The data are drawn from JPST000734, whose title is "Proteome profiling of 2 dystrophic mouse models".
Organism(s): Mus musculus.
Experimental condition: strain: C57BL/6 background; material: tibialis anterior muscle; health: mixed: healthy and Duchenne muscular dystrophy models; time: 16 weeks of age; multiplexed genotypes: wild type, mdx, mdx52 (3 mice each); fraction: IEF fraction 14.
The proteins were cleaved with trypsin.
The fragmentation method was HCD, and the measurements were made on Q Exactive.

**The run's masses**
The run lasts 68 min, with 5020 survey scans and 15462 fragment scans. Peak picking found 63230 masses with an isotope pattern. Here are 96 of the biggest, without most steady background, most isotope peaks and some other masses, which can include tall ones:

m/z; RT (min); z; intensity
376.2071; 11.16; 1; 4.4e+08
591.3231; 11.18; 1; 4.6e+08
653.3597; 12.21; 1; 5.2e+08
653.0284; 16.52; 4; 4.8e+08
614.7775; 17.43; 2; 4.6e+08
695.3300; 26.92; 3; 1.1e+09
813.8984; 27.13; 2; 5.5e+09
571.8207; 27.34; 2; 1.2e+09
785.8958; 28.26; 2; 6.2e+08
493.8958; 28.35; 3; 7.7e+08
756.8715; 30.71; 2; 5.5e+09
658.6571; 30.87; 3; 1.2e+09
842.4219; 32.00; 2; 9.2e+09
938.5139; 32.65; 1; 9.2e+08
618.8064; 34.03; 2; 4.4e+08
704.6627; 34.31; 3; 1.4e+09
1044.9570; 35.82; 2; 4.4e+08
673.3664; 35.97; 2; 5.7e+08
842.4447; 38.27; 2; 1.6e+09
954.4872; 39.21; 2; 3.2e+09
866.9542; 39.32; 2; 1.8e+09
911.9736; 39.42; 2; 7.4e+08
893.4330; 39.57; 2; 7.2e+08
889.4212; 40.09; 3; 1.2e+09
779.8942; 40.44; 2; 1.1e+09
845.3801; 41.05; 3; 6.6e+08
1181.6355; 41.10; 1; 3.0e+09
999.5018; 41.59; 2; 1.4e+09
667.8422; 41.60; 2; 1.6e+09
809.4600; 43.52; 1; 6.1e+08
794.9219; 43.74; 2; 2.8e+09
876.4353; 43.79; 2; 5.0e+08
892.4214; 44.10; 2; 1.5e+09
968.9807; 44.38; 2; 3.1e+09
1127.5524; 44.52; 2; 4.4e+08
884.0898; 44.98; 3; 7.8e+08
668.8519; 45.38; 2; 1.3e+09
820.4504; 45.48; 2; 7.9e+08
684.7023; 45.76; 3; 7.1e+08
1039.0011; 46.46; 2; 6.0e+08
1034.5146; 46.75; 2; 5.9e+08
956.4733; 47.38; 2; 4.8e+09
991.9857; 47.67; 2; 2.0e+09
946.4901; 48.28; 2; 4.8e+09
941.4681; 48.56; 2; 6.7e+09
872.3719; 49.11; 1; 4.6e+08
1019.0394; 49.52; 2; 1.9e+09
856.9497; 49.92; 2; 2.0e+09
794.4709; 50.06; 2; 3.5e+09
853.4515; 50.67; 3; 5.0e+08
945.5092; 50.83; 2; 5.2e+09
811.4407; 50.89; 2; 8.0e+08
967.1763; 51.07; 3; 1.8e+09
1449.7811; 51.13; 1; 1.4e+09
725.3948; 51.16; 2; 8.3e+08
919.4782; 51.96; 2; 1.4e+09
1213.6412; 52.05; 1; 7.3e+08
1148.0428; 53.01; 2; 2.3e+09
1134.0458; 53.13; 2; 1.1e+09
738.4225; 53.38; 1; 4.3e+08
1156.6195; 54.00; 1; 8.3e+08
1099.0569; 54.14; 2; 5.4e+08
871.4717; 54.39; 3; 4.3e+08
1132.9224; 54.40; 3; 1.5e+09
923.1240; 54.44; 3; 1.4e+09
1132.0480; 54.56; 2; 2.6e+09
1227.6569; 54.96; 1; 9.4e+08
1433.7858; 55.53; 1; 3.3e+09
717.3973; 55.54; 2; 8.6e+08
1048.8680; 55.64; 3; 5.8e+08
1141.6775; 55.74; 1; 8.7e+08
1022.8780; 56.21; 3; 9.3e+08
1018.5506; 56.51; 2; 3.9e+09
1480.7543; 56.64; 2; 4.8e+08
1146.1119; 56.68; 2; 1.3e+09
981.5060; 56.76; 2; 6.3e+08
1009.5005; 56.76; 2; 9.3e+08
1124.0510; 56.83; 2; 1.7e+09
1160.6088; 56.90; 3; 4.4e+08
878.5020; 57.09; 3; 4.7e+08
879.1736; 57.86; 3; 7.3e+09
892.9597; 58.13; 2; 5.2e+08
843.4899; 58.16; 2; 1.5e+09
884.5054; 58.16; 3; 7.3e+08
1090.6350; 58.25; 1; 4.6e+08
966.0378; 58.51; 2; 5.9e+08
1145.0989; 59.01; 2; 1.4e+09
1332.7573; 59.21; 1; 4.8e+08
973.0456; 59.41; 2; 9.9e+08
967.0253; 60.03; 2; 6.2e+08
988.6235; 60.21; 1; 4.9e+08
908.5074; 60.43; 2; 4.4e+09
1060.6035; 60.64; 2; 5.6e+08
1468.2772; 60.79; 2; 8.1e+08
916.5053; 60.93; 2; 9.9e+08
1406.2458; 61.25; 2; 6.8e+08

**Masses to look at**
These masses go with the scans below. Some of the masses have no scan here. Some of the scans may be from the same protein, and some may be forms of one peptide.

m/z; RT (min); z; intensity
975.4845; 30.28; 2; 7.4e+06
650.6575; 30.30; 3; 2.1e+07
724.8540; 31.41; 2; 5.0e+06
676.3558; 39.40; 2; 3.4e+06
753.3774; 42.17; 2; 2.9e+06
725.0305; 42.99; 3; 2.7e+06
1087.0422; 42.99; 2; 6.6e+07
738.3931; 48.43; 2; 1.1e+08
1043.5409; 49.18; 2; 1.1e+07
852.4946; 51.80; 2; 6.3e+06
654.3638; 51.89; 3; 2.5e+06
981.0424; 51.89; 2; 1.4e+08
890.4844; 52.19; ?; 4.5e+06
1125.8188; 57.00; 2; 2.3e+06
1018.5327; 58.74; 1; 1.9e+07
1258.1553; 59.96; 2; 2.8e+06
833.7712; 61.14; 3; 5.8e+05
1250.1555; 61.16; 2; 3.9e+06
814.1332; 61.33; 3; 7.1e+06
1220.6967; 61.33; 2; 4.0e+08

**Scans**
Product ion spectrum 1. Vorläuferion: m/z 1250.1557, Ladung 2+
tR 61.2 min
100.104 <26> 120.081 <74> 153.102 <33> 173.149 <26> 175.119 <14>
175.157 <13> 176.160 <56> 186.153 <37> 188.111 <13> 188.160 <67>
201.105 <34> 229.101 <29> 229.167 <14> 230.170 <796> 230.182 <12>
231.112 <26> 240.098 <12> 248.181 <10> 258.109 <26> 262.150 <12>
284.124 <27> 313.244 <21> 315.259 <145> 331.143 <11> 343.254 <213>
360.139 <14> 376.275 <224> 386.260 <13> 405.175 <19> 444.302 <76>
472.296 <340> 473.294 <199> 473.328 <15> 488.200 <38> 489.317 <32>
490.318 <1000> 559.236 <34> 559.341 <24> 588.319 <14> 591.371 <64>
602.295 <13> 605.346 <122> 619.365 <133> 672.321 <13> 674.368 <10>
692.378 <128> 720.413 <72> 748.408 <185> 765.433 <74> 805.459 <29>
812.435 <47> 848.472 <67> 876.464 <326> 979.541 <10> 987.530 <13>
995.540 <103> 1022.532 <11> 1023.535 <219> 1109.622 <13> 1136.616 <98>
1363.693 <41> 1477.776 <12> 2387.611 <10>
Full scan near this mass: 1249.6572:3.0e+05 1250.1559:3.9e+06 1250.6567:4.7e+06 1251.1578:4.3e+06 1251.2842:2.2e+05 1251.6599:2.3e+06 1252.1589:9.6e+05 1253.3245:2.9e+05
Sequence: [TMT6plex]-IEFEQFLPMMQAISN[Deamidated]NK[TMT6plex]
How sure: confident, 99%
Protein: Myosin light chain 1/3, skeletal muscle isoform (Myl1, P05977)
Peak identities: Imm-F 120.081 | int. PM-CO 201.105 | int. PM 229.101 | cleaved tag 230.170 | int. EQ-H2O 240.098 | int. EQ 258.109 | a1+ 315.259 | int. MQA 331.143 | b1+ 343.254 | int. PMM 360.139 | y1+ 376.275 | int. FEQ 405.175 | a2+ 444.302 | b2+ 472.296 | y2-NH3+ 473.294 | int. PMMQ 488.200 | y2+ 490.318 | int. PMMQA 559.236 | y3-NH3+ 588.319 | a3+ 591.371 | y3+ 605.346 | b3+ 619.365 | int. PMMQAI 672.321 | y4-H2O+ 674.368 | y4+ 692.378 | a4+ 720.413 | b4+ 748.408 | y5+ 805.459 | a5+ 848.472 | b5+ 876.464 | y7-NH3+ 987.530 | a6+ 995.540 | b6+ 1023.535 | b7+ 1136.616 | y10+ 1363.693

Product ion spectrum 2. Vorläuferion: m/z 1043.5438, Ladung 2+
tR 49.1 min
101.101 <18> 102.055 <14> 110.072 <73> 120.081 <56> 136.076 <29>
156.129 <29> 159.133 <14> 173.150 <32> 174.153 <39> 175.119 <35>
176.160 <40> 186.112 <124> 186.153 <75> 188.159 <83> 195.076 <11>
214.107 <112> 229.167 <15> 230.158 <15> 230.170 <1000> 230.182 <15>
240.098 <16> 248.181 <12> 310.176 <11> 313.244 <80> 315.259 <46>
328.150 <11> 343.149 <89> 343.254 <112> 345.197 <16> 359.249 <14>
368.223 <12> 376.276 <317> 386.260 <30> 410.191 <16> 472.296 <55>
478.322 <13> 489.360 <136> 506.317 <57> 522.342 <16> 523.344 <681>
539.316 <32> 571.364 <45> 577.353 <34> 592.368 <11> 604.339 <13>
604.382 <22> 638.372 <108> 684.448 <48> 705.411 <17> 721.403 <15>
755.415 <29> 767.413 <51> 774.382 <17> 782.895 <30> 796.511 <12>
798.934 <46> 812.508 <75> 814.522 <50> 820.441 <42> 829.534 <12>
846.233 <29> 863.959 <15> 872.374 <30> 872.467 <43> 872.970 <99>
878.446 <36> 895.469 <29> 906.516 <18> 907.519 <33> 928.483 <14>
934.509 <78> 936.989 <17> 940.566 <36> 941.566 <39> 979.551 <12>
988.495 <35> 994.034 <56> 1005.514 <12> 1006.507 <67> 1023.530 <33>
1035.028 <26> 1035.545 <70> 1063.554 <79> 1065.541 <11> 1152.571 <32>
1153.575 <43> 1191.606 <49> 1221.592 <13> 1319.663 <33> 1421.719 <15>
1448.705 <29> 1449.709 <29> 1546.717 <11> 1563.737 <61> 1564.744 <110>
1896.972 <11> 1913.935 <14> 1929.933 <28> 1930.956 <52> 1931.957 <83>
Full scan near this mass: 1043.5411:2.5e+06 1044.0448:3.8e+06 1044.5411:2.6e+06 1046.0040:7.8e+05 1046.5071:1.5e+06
Sequence: [TMT6plex]-IEFSK[Succinyl]EQQEDFK[TMT6plex]
How sure: fairly confident, 85%
Protein: Myosin light chain 1/3, skeletal muscle isoform (Myl1, P05977)
Peak identities: Imm-E 102.055 | Imm-F 120.081 | cleaved tag 230.170 | a1+ 315.259 | b1+ 343.254 | y1-NH3+ 359.249 | y1+ 376.276 | b2+ 472.296 | y2-NH3+ 506.317 | y2+ 523.344 | y3+ 638.372 | y4+ 767.413 | y5-NH3+ 878.446 | y5+ 895.469 | a5+ 906.516 | b5+ 934.509 | y6-H2O+ 1005.514 | y6-NH3+ 1006.507 | y6+ 1023.530 | prec-NH3++ 1035.028 | b6+ 1063.554 | y7+ 1152.571 | y7+ M+1 1153.575 | b7+ 1191.606 | b8+ 1319.663 | b9+ 1448.705 | y9-H2O+ 1449.709 | b10-NH3+ 1546.717 | b10+ 1563.737 | b10+ M+1 1564.744

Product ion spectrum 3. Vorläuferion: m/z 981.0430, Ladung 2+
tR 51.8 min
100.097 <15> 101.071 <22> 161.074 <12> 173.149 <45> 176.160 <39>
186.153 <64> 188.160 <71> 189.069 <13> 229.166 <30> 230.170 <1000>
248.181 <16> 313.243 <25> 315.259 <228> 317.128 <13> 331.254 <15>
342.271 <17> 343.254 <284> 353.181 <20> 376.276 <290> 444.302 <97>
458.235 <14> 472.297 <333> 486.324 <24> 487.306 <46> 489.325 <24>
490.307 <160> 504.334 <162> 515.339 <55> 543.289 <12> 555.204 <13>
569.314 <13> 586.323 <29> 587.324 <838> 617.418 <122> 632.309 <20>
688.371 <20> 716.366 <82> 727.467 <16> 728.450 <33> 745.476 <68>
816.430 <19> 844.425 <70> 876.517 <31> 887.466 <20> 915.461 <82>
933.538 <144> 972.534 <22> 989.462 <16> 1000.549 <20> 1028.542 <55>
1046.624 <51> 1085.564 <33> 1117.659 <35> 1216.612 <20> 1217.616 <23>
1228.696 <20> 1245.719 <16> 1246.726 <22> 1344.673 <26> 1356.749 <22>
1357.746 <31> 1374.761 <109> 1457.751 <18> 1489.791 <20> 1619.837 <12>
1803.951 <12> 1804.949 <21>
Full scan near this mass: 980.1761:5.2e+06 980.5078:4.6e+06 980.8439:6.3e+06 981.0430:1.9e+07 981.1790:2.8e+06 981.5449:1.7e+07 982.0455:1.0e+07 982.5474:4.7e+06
Sequence: [TMT6plex]-IEDEQALGMQLQK[TMT6plex]
How sure: confident, 99%
Protein: Myosin-4 (Myh4, Q5SX39) (or a close relative)
Peak identities: Imm-Q 101.071 | int. GM-CO 161.074 | int. GM 189.069 | cleaved tag 230.170 | a1+ 315.259 | int. GMQ 317.128 | b1+ 343.254 | y1+ 376.276 | a2+ 444.302 | b2+ 472.297 | y2-H2O+ 486.324 | y2-NH3+ 487.306 | y2+ 504.334 | b3-H2O+ 569.314 | b3+ 587.324 | y3+ 617.418 | a4+ 688.371 | b4+ 716.366 | y4-H2O+ 727.467 | y4-NH3+ 728.450 | y4+ 745.476 | a5+ 816.430 | b5+ 844.425 | y5+ 876.517 | a6+ 887.466 | b6+ 915.461 | y6+ 933.538 | prec-NH3++ 972.534 | a7+ 1000.549 | b7+ 1028.542 | y7+ 1046.624 | b8+ 1085.564 | y8+ 1117.659 | b9+ 1216.612 | b9+ M+1 1217.616 | y9-NH3+ 1228.696 | y9+ 1245.719 | y9+ M+1 1246.726 | b10+ 1344.673 | y10-H2O+ 1356.749 | y10-NH3+ 1357.746 | y10+ 1374.761 | b11+ 1457.751 | y11+ 1489.791

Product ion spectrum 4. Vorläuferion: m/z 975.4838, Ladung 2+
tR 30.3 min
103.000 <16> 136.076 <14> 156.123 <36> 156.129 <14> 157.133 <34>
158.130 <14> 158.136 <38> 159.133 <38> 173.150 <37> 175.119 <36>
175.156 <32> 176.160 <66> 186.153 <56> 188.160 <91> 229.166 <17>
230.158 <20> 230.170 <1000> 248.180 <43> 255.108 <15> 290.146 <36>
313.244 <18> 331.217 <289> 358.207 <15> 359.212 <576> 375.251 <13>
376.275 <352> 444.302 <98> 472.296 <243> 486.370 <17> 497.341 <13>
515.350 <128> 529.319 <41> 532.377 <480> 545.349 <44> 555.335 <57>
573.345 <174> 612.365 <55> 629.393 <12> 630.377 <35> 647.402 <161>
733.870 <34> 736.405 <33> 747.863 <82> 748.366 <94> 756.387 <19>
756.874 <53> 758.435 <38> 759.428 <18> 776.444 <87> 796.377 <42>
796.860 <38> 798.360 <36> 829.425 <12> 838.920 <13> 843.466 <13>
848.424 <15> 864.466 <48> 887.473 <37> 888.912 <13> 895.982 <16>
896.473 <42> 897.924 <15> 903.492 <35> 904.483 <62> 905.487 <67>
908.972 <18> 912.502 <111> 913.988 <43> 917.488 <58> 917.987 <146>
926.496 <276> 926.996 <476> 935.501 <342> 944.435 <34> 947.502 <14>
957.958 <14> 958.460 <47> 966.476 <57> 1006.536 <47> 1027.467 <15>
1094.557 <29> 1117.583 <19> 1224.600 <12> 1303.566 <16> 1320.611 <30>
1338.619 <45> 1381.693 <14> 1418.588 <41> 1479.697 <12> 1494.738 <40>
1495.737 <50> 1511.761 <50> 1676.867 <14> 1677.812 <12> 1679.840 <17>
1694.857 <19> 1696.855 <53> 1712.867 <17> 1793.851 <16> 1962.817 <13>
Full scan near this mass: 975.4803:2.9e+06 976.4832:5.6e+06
Sequence: [TMT6plex]-ELTY[Phospho]QTEEDRK[TMT6plex]
How sure: confident, 98%
Protein: Myosin-4 (Myh4, Q5SX39) (or a close relative)
Peak identities: Imm-Y 136.076 | cleaved tag 230.170 | a1+ 331.217 | b1+ 359.212 | y1+ 376.275 | a2+ 444.302 | b2+ 472.296 | y2-NH3+ 515.350 | y2+ 532.377 | a3+ 545.349 | b3-H2O+ 555.335 | b3+ 573.345 | y3-H2O+ 629.393 | y3-NH3+ 630.377 | y3+ 647.402 | y4-H2O+ 758.435 | y4+ 776.444 | y10++ 796.377 | b4-H2O+ 798.360 | y5-H2O+ 887.473 | y5+ 905.487 | prec-H3PO4++ 926.496 | prec-H3PO4++ M+1 926.996 | b5+ 944.435 | prec-H2O++ 966.476 | y6+ 1006.536 | b6-H2O+ 1027.467 | b8+ 1303.566 | b9+ 1418.588

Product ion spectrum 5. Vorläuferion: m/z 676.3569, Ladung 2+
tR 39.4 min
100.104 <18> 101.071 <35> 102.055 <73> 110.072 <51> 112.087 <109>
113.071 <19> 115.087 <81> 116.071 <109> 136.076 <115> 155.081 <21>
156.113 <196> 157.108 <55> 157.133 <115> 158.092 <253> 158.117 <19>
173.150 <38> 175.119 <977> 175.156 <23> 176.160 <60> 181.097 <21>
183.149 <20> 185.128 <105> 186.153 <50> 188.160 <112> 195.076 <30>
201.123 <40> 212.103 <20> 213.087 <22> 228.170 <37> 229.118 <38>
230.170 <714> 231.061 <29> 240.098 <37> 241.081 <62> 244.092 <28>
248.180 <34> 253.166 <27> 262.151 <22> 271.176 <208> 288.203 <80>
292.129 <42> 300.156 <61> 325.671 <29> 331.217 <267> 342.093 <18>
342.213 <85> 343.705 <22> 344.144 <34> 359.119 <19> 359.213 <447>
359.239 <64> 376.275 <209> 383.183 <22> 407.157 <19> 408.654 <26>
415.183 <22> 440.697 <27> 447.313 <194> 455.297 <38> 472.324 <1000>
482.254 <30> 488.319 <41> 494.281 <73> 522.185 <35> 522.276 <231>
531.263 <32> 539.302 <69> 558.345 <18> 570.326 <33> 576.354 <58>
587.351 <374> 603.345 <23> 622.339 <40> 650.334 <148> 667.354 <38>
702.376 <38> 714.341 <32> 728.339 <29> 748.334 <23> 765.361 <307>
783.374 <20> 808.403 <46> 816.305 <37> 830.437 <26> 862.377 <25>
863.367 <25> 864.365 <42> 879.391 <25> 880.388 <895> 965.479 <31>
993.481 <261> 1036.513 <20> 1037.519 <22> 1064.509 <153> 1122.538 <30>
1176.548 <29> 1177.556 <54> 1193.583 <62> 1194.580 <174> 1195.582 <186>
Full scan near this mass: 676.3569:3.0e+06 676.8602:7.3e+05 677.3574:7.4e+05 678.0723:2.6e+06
Sequence: [TMT6plex]-EYQDDLALR
How sure: confident, 99%
Protein: RanBP-type and C3HC4-type zinc finger-containing protein 1 (Rbck1, Q9WUB0)
Peak identities: Imm-Q 101.071 | Imm-E 102.055 | Imm-R-NH3 112.087 | Imm-Y 136.076 | y1-H2O+ 157.108 | int. LA-CO 157.133 | y1-NH3+ 158.092 | y1+ 175.119 | int. LA 185.128 | int. DL-CO 201.123 | int. DL 229.118 | cleaved tag 230.170 | int. DD 231.061 | int. QD 244.092 | y2-NH3+ 271.176 | y2+ 288.203 | int. YQ 292.129 | int. DLA 300.156 | a1+ 331.217 | y3-NH3+ 342.213 | int. DDL 344.144 | int. QDD 359.119 | b1+ 359.213 | y3+ 359.239 | int. YQD 407.157 | int. DDLA 415.183 | y4-NH3+ 455.297 | y4+ 472.324 | a2+ 494.281 | int. YQDD 522.185 | b2+ 522.276 | y5-NH3+ 570.326 | y5+ 587.351 | a3+ 622.339 | b3+ 650.334 | prec-H2O++ 667.354 | y6+ 702.376 | b4-NH3+ 748.334 | b4+ 765.361 | y7+ 830.437 | b5-H2O+ 862.377 | b5-NH3+ 863.367 | b5+ 880.388 | a6+ 965.479 | b6+ 993.481 | a7+ 1036.513 | a7+ M+1 1037.519 | b7+ 1064.509

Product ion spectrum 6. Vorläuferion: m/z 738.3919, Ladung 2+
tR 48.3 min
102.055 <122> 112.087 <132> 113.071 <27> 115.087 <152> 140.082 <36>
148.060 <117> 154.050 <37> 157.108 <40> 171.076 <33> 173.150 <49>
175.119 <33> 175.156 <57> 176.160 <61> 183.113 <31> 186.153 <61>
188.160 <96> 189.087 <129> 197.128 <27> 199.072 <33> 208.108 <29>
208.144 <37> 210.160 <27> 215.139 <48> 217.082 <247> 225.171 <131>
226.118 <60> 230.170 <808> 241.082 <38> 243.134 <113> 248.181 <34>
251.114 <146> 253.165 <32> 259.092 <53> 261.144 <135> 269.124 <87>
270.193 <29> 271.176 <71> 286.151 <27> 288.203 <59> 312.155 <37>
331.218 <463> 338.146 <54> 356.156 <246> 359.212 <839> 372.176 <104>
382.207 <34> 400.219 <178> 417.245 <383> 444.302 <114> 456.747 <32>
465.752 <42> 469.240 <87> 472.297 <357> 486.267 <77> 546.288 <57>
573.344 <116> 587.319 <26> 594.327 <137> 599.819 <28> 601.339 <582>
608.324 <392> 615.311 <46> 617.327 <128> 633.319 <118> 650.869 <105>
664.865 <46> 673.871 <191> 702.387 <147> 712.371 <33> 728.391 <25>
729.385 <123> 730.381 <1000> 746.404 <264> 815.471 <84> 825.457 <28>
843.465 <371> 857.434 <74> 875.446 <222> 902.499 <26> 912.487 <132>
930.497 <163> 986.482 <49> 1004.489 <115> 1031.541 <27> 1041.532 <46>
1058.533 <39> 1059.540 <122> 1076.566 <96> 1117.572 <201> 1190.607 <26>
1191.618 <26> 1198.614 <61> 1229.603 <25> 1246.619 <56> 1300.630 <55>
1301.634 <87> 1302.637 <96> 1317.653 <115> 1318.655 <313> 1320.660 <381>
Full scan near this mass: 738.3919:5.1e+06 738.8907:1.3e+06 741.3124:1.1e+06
Sequence: [TMT6plex]-ELEELSERLE
How sure: tentative, 50%
Next best: [TMT6plex]-ELEEISERLE (tentative, 50%)
Leucine and isoleucine cannot be told apart here.
Protein: Myosin-4 (Myh4, Q5SX39) (or a close relative)
Peak identities (best match): Imm-E 102.055 | Imm-R-NH3 112.087 | y1+ 148.060 | int. SE-CO 189.087 | int. SE-H2O 199.072 | int. SE 217.082 | cleaved tag 230.170 | int. EE-H2O 241.082 | y2-H2O+ 243.134 | int. EE 259.092 | y2+ 261.144 | int. RL 270.193 | int. ER 286.151 | a1+ 331.218 | b1+ 359.212 | int. LEE 372.176 | y3-NH3+ 400.219 | y3+ 417.245 | a2+ 444.302 | b2+ 472.297 | int. LSER 486.267 | y4+ 546.288 | a3+ 573.344 | b3+ 601.339 | b8++ 608.324 | y5-H2O+ 615.311 | y5+ 633.319 | b9++ 664.865 | a4+ 702.387 | b4-H2O+ 712.371 | y6-H2O+ 728.391 | prec-H2O++ 729.385 | b4+ 730.381 | y6+ 746.404 | a5+ 815.471 | b5-H2O+ 825.457 | b5+ 843.465 | y7-H2O+ 857.434 | y7+ 875.446 | a6+ 902.499 | b6-H2O+ 912.487 | b6+ 930.497 | y8-H2O+ 986.482 | y8+ 1004.489 | a7+ 1031.541 | b7-H2O+ 1041.532 | b7+ 1059.540 | y9+ 1117.572 | b8-NH3+ 1198.614

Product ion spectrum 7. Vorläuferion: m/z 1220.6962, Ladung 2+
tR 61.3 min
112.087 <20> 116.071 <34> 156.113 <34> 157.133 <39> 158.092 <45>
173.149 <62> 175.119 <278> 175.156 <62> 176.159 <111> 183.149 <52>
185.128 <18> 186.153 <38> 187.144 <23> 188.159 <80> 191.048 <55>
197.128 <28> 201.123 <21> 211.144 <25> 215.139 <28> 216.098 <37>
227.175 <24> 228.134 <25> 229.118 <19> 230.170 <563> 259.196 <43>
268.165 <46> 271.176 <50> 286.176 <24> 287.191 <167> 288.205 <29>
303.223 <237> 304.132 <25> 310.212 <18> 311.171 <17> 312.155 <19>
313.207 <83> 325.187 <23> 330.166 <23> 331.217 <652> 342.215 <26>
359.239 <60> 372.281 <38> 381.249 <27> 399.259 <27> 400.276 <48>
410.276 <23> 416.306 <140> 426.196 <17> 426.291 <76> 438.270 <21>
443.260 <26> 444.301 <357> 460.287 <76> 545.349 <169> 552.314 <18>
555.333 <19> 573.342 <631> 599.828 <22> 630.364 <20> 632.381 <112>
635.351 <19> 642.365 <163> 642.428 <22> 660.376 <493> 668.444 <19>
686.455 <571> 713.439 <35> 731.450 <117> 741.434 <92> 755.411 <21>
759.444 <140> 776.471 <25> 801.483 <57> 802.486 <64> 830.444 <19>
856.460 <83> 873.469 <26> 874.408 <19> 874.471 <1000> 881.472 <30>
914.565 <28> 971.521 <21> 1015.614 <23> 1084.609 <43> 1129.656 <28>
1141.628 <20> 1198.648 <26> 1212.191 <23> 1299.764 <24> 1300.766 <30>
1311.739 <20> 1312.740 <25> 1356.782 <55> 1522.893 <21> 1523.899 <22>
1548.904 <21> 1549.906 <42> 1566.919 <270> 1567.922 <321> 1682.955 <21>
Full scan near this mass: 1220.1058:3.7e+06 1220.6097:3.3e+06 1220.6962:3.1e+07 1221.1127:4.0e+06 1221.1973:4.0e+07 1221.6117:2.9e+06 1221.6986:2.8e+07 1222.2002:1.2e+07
Sequence: [TMT6plex]-TLESVDPLGGLNTIDILTAIR
How sure: confident, 99%
Protein: Dynamin-1-like protein (Dnm1l, Q8K1M6)
Peak identities: Imm-R-NH3 112.087 | int. AI-CO 157.133 | y1-NH3+ 158.092 | y1+ 175.119 | int. PL-CO 183.149 | int. AI 185.128 | int. TI-CO 187.144 | int. TI-H2O 197.128 | int. ID-CO 201.123 | int. PL 211.144 | int. TI 215.139 | int. NT 216.098 | int. IL 227.175 | int. LN 228.134 | int. ID 229.118 | cleaved tag 230.170 | int. PLG 268.165 | y2-NH3+ 271.176 | int. LTA 286.176 | y2+ 288.205 | a1+ 303.223 | int. VDP 312.155 | int. PLGG 325.187 | int. LES 330.166 | b1+ 331.217 | y3-NH3+ 342.215 | y3+ 359.239 | int. ILTA 399.259 | a2+ 416.306 | b2-H2O+ 426.291 | int. PLGGL 438.270 | y4-NH3+ 443.260 | b2+ 444.301 | y4+ 460.287 | a3+ 545.349 | int. PLGGLN 552.314 | b3-H2O+ 555.333 | b3+ 573.342 | a4+ 632.381 | b4-H2O+ 642.365 | b4+ 660.376 | y6-H2O+ 668.444 | y6+ 686.455 | a5+ 731.450 | b5-H2O+ 741.434 | b5+ 759.444 | y7+ 801.483 | b6-H2O+ 856.460 | b6+ 874.471 | y8+ 914.565 | b7+ 971.521 | y9+ 1015.614 | b8+ 1084.609 | y10+ 1129.656 | b9+ 1141.628 | b10+ 1198.648 | prec-NH3++ 1212.191 | y12+ 1299.764 | y12+ M+1 1300.766 | b11+ 1311.739 | b11+ M+1 1312.740 | y13+ 1356.782 | y15-H2O+ 1548.904 | y15-NH3+ 1549.906 | y15+ 1566.919 | y15+ M+1 1567.922

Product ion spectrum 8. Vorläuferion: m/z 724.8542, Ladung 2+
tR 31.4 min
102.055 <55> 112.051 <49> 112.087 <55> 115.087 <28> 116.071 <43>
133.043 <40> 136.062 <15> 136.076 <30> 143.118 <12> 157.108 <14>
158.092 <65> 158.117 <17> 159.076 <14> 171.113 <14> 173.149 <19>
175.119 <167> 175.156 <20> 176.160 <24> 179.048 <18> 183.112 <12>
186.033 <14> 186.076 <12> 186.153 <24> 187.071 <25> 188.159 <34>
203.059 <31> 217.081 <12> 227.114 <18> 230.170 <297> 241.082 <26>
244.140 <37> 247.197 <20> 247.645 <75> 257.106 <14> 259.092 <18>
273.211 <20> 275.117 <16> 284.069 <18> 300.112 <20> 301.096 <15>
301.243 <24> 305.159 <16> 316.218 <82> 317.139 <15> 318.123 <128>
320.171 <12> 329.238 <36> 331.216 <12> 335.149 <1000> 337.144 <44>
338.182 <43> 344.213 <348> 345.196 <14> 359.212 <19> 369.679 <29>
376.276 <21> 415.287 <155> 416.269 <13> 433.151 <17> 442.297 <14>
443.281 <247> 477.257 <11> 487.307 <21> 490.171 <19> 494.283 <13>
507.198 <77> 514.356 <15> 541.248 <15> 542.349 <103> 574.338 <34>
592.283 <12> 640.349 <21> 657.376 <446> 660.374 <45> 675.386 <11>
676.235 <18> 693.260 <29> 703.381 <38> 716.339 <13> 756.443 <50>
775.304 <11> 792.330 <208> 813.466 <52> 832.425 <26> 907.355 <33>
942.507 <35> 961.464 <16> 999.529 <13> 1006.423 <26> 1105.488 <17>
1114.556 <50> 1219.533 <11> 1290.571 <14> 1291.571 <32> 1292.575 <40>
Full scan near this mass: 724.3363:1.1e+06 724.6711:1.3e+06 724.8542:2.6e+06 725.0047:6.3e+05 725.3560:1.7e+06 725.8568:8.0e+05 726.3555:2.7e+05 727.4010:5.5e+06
Sequence: [TMT6plex]-NVVDVGEGDC[Carbamidomethyl]R
How sure: confident, 99%
Protein: Tensin-1 (Tns1, E9Q0S6)
Peak identities: Imm-E 102.055 | Imm-R-NH3 112.087 | Imm-C(cam) 133.043 | y1-H2O+ 157.108 | y1-NH3+ 158.092 | int. GE-CO 159.076 | y1+ 175.119 | int. GE 187.071 | cleaved tag 230.170 | a1+ 316.218 | y2-H2O+ 317.139 | y2-NH3+ 318.123 | y2+ 335.149 | b1+ 344.213 | a2+ 415.287 | y3-NH3+ 433.151 | b2+ 443.281 | y4-NH3+ 490.171 | y4+ 507.198 | a3+ 514.356 | b3+ 542.349 | b4-NH3+ 640.349 | b4+ 657.376 | y6-NH3+ 676.235 | y6+ 693.260 | prec-NH3++ 716.339 | b5+ 756.443 | y7-NH3+ 775.304 | y7+ 792.330 | b6+ 813.466 | y8+ 907.355 | b7+ 942.507 | b8+ 999.529 | y9+ 1006.423 | y10+ 1105.488 | b9+ 1114.556

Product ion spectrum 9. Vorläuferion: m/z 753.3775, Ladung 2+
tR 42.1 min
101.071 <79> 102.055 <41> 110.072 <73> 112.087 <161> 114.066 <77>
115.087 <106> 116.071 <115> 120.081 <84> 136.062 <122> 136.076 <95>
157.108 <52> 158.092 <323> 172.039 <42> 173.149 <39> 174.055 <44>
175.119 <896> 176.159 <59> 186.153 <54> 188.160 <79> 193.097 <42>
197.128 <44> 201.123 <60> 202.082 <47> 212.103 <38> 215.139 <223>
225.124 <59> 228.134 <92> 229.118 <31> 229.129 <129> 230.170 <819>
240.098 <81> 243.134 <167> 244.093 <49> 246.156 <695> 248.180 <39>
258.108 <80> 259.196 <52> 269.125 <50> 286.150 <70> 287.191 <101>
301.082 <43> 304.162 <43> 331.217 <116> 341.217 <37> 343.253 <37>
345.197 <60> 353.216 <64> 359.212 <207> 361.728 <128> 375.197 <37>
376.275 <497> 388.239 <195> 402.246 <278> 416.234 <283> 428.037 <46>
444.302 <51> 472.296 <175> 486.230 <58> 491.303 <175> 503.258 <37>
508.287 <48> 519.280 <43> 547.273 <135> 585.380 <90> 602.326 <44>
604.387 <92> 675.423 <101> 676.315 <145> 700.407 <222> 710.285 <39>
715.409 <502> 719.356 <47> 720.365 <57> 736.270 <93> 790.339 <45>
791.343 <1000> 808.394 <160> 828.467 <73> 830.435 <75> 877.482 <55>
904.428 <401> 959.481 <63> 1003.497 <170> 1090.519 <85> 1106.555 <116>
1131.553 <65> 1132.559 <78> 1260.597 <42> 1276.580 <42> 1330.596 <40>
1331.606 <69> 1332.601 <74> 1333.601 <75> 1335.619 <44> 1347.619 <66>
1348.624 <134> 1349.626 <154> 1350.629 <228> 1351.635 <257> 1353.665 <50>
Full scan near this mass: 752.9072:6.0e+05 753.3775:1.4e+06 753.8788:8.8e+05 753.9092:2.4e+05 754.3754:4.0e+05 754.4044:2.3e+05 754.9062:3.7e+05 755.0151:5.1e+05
Sequence: [TMT6plex]-GEMEDIVQEAR
How sure: confident, 99%
Protein: Myosin-4 (Myh4, Q5SX39) (or a close relative)
Peak identities: Imm-Q 101.071 | Imm-E 102.055 | Imm-R-NH3 112.087 | y1-H2O+ 157.108 | y1-NH3+ 158.092 | y1+ 175.119 | int. DI-CO 201.123 | int. VQ 228.134 | int. DI 229.118 | y2-NH3+ 229.129 | cleaved tag 230.170 | int. QE-H2O 240.098 | y2+ 246.156 | int. QE 258.108 | a1+ 259.196 | b1+ 287.191 | int. IVQ 341.217 | y3+ 375.197 | a2+ 388.239 | b2+ 416.234 | y4-NH3+ 486.230 | y4+ 503.258 | a3+ 519.280 | b3+ 547.273 | y5+ 602.326 | b4+ 676.315 | y6+ 715.409 | b5+ 791.343 | y7+ 830.435 | b6+ 904.428 | y8+ 959.481 | b7+ 1003.497 | y9+ 1090.519 | b8+ 1131.553 | b8+ M+1 1132.559 | b9+ 1260.597

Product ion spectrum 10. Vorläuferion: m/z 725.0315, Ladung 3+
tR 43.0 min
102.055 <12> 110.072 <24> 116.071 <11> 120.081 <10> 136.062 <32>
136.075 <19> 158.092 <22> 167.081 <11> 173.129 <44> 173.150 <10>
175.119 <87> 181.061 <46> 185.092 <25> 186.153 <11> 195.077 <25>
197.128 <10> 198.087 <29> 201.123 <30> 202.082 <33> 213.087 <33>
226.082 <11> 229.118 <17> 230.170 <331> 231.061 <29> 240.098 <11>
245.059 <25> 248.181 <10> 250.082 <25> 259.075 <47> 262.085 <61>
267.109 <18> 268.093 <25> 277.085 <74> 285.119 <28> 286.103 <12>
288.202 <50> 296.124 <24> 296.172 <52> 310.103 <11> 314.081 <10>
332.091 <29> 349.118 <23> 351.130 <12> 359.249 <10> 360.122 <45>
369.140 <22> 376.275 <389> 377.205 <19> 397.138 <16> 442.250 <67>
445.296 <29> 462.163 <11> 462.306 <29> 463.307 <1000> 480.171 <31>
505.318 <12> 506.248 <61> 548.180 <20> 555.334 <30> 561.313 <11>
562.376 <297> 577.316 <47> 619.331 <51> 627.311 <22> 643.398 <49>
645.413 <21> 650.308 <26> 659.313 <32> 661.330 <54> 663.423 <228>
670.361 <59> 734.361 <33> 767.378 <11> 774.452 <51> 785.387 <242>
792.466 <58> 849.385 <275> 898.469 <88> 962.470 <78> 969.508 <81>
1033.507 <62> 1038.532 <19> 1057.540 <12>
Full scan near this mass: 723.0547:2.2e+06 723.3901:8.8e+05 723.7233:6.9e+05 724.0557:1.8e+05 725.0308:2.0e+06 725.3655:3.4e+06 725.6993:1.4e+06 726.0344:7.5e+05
Sequence: [TMT6plex]-M[Oxidation]EIDDLASNM[Oxidation]ETVSK[TMT6plex]
How sure: confident, 99%
Protein: Myosin-4 (Myh4, Q5SX39)
Peak identities: Imm-E 102.055 | int. TV-CO 173.129 | int. TV 201.123 | int. SN 202.082 | int. ID 229.118 | cleaved tag 230.170 | int. DD 231.061 | int. M[Oxidation]E-H2O 259.075 | int. NM[Oxidation] 262.085 | int. M[Oxidation]E 277.085 | int. SNM[Oxidation] 349.118 | y1-NH3+ 359.249 | y1+ 376.275 | b1+ 377.205 | b2-CH4SO+ 442.250 | y2-H2O+ 445.296 | y2+ 463.307 | b2+ 506.248 | b3-CH4SO+ 555.334 | y3+ 562.376 | b3+ 619.331 | y4-H2O+ 645.413 | y4+ 663.423 | b4-CH4SO+ 670.361 | b4+ 734.361 | y5-H2O+ 774.452 | b5-CH4SO+ 785.387 | y5+ 792.466 | b5+ 849.385 | b6-CH4SO+ 898.469 | b6+ 962.470 | b7-CH4SO+ 969.508 | b7+ 1033.507

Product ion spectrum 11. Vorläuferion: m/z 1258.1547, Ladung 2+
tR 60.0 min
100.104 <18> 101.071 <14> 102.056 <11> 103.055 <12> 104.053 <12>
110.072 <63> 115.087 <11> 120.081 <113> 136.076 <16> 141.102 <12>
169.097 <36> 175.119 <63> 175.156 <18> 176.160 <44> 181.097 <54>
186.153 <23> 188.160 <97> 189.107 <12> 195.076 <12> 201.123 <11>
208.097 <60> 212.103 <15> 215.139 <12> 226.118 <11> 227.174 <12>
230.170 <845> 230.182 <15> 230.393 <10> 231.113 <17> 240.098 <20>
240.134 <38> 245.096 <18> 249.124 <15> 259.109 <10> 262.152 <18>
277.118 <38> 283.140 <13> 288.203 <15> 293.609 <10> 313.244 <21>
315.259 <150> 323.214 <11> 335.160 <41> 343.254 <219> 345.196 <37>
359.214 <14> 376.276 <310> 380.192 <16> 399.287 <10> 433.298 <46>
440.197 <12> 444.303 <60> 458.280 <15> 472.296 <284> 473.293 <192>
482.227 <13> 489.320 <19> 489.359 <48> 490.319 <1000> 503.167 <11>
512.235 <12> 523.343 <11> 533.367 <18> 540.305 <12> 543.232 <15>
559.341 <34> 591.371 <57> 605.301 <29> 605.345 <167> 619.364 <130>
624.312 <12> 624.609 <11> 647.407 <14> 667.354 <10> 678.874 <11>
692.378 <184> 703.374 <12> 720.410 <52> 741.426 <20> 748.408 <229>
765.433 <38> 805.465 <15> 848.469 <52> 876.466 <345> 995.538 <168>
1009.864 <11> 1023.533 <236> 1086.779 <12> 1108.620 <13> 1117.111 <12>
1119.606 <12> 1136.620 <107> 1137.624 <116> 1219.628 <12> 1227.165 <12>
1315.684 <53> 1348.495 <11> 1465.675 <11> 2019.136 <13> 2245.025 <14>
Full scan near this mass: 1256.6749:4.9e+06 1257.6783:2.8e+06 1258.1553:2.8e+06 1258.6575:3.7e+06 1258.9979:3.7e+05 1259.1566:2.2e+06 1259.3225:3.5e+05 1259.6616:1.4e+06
Against scan 1, this peptide measures about 16.00 Da heavier. Recurring here: that scan's b5+, b6+, b7+, y1+, y2+, y3+, y4+ and y5+.
Sequence: [TMT6plex]-IEFEQFLPM[Oxidation]MQAISN[Deamidated]NK[TMT6plex]
How sure: tentative, 55%
Next best: [TMT6plex]-IEFEQFLPMM[Oxidation]QAISN[Deamidated]NK[TMT6plex] (tentative, 40%)
The site of the modification is ambiguous.
Protein: Myosin light chain 1/3, skeletal muscle isoform (Myl1, P05977)
Peak identities (best match): Imm-Q 101.071 | Imm-E 102.056 | Imm-M 104.053 | Imm-F 120.081 | int. IS 201.123 | cleaved tag 230.170 | int. PM[Oxidation] 245.096 | int. EF-CO 249.124 | int. EF-H2O 259.109 | int. EF 277.118 | a1+ 315.259 | b1+ 343.254 | y1+ 376.276 | a2+ 444.303 | b2+ 472.296 | y2-NH3+ 473.293 | y2+ 490.319 | a3+ 591.371 | y3+ 605.345 | b3+ 619.364 | y4+ 692.378 | a4+ 720.410 | b4+ 748.408 | y5+ 805.465 | a5+ 848.469 | b5+ 876.466 | a6+ 995.538 | b6+ 1023.533 | a7+ 1108.620 | b7+ 1136.620 | b7+ M+1 1137.624 | y10-CH4SO+ 1315.684

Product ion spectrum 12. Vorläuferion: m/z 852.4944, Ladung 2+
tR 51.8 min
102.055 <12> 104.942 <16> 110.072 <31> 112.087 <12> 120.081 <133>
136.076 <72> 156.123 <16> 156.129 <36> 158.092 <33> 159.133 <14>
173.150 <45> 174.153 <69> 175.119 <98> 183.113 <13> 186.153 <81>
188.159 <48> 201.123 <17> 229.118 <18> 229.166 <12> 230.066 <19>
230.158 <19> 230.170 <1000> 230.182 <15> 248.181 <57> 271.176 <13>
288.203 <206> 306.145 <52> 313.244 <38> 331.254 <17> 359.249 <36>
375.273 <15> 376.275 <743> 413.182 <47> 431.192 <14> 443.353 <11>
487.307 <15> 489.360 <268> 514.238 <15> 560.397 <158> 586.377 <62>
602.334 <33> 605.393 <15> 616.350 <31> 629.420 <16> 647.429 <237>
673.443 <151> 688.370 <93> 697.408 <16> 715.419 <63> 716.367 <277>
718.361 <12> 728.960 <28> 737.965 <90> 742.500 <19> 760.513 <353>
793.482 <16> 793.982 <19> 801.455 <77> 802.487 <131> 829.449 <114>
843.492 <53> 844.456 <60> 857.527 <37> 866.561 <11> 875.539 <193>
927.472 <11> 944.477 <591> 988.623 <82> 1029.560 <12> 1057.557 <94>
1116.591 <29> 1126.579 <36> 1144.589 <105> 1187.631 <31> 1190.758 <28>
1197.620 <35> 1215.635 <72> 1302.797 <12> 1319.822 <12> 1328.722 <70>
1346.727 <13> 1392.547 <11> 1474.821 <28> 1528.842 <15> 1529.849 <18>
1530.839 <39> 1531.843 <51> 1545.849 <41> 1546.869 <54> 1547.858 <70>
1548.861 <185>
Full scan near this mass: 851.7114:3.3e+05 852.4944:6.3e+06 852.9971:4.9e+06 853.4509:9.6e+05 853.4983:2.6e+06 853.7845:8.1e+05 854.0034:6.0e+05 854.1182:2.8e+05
Sequence: [TMT6plex]-EEK[Succinyl]IDLSAIK[TMT6plex]
How sure: fairly confident, 90%
Protein: Myosin light chain 1/3, skeletal muscle isoform (Myl1, P05977)
Peak identities: Imm-E 102.055 | int. LS-H2O 183.113 | int. LS 201.123 | int. ID 229.118 | cleaved tag 230.170 | y1-NH3+ 359.249 | y1+ 376.275 | y2+ 489.360 | y3+ 560.397 | y4-H2O+ 629.420 | y4+ 647.429 | a3+ 688.370 | b3+ 716.367 | y5-H2O+ 742.500 | y5+ 760.513 | a4+ 801.455 | b4+ 829.449 | prec-H2O++ 843.492 | y6-H2O+ 857.527 | y6+ 875.539 | b5+ 944.477 | y7+ 988.623 | a6+ 1029.560 | b6+ 1057.557 | a7+ 1116.591 | b7-H2O+ 1126.579 | b7+ 1144.589 | a8+ 1187.631 | b8-H2O+ 1197.620 | b8+ 1215.635 | b9+ 1328.722

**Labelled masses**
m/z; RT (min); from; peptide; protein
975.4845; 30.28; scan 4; [TMT6plex]-ELTY[Phospho]QTEEDRK[TMT6plex]; Myh4 (or a close relative)
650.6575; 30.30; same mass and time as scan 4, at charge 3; [TMT6plex]-ELTY[Phospho]QTEEDRK[TMT6plex]; Myh4 (or a close relative)
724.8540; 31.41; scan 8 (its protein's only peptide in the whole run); [TMT6plex]-NVVDVGEGDC[Carbamidomethyl]R; Tns1 (rests on one peptide)
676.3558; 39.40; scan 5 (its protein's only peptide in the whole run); [TMT6plex]-EYQDDLALR; Rbck1 (rests on one peptide)
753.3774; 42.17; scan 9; [TMT6plex]-GEMEDIVQEAR; Myh4 (or a close relative)
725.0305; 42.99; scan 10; [TMT6plex]-M[Oxidation]EIDDLASNM[Oxidation]ETVSK[TMT6plex]; Myh4
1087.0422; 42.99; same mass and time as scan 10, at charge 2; [TMT6plex]-M[Oxidation]EIDDLASNM[Oxidation]ETVSK[TMT6plex]; Myh4
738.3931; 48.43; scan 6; [TMT6plex]-ELEELSERLE (I or L uncertain); Myh4 (or a close relative)
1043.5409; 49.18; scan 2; [TMT6plex]-IEFSK[Succinyl]EQQEDFK[TMT6plex]; Myl1
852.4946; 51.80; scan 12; [TMT6plex]-EEK[Succinyl]IDLSAIK[TMT6plex]; Myl1
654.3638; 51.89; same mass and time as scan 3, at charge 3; [TMT6plex]-IEDEQALGMQLQK[TMT6plex]; Myh4 (or a close relative)
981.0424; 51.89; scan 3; [TMT6plex]-IEDEQALGMQLQK[TMT6plex]; Myh4 (or a close relative)
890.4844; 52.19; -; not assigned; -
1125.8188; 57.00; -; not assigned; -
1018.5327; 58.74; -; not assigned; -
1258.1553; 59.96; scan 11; [TMT6plex]-IEFEQFLPM[Oxidation]MQAISN[Deamidated]NK[TMT6plex] (site uncertain); Myl1
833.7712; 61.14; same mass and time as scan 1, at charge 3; [TMT6plex]-IEFEQFLPMMQAISN[Deamidated]NK[TMT6plex]; Myl1
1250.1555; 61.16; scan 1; [TMT6plex]-IEFEQFLPMMQAISN[Deamidated]NK[TMT6plex]; Myl1
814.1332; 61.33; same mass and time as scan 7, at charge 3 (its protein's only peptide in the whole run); [TMT6plex]-TLESVDPLGGLNTIDILTAIR; Dnm1l (rests on one peptide)
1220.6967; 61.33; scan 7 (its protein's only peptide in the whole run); [TMT6plex]-TLESVDPLGGLNTIDILTAIR; Dnm1l (rests on one peptide)

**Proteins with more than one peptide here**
- Scans 1, 2, 11 and 12: 3 peptides of Myosin light chain 1/3, skeletal muscle isoform (Myl1, P05977). These scans cover residues 29-50 and 102-118 of its 188 residues.
- Scans 3, 4, 6, 9 and 10: 5 peptides of Myosin-4 (Myh4, Q5SX39). These scans cover residues 1098-1110, 1146-1155, 1230-1244, 1743-1753 and 1853-1863 of its 1939 residues. 4 of the peptides could also come from a close relative.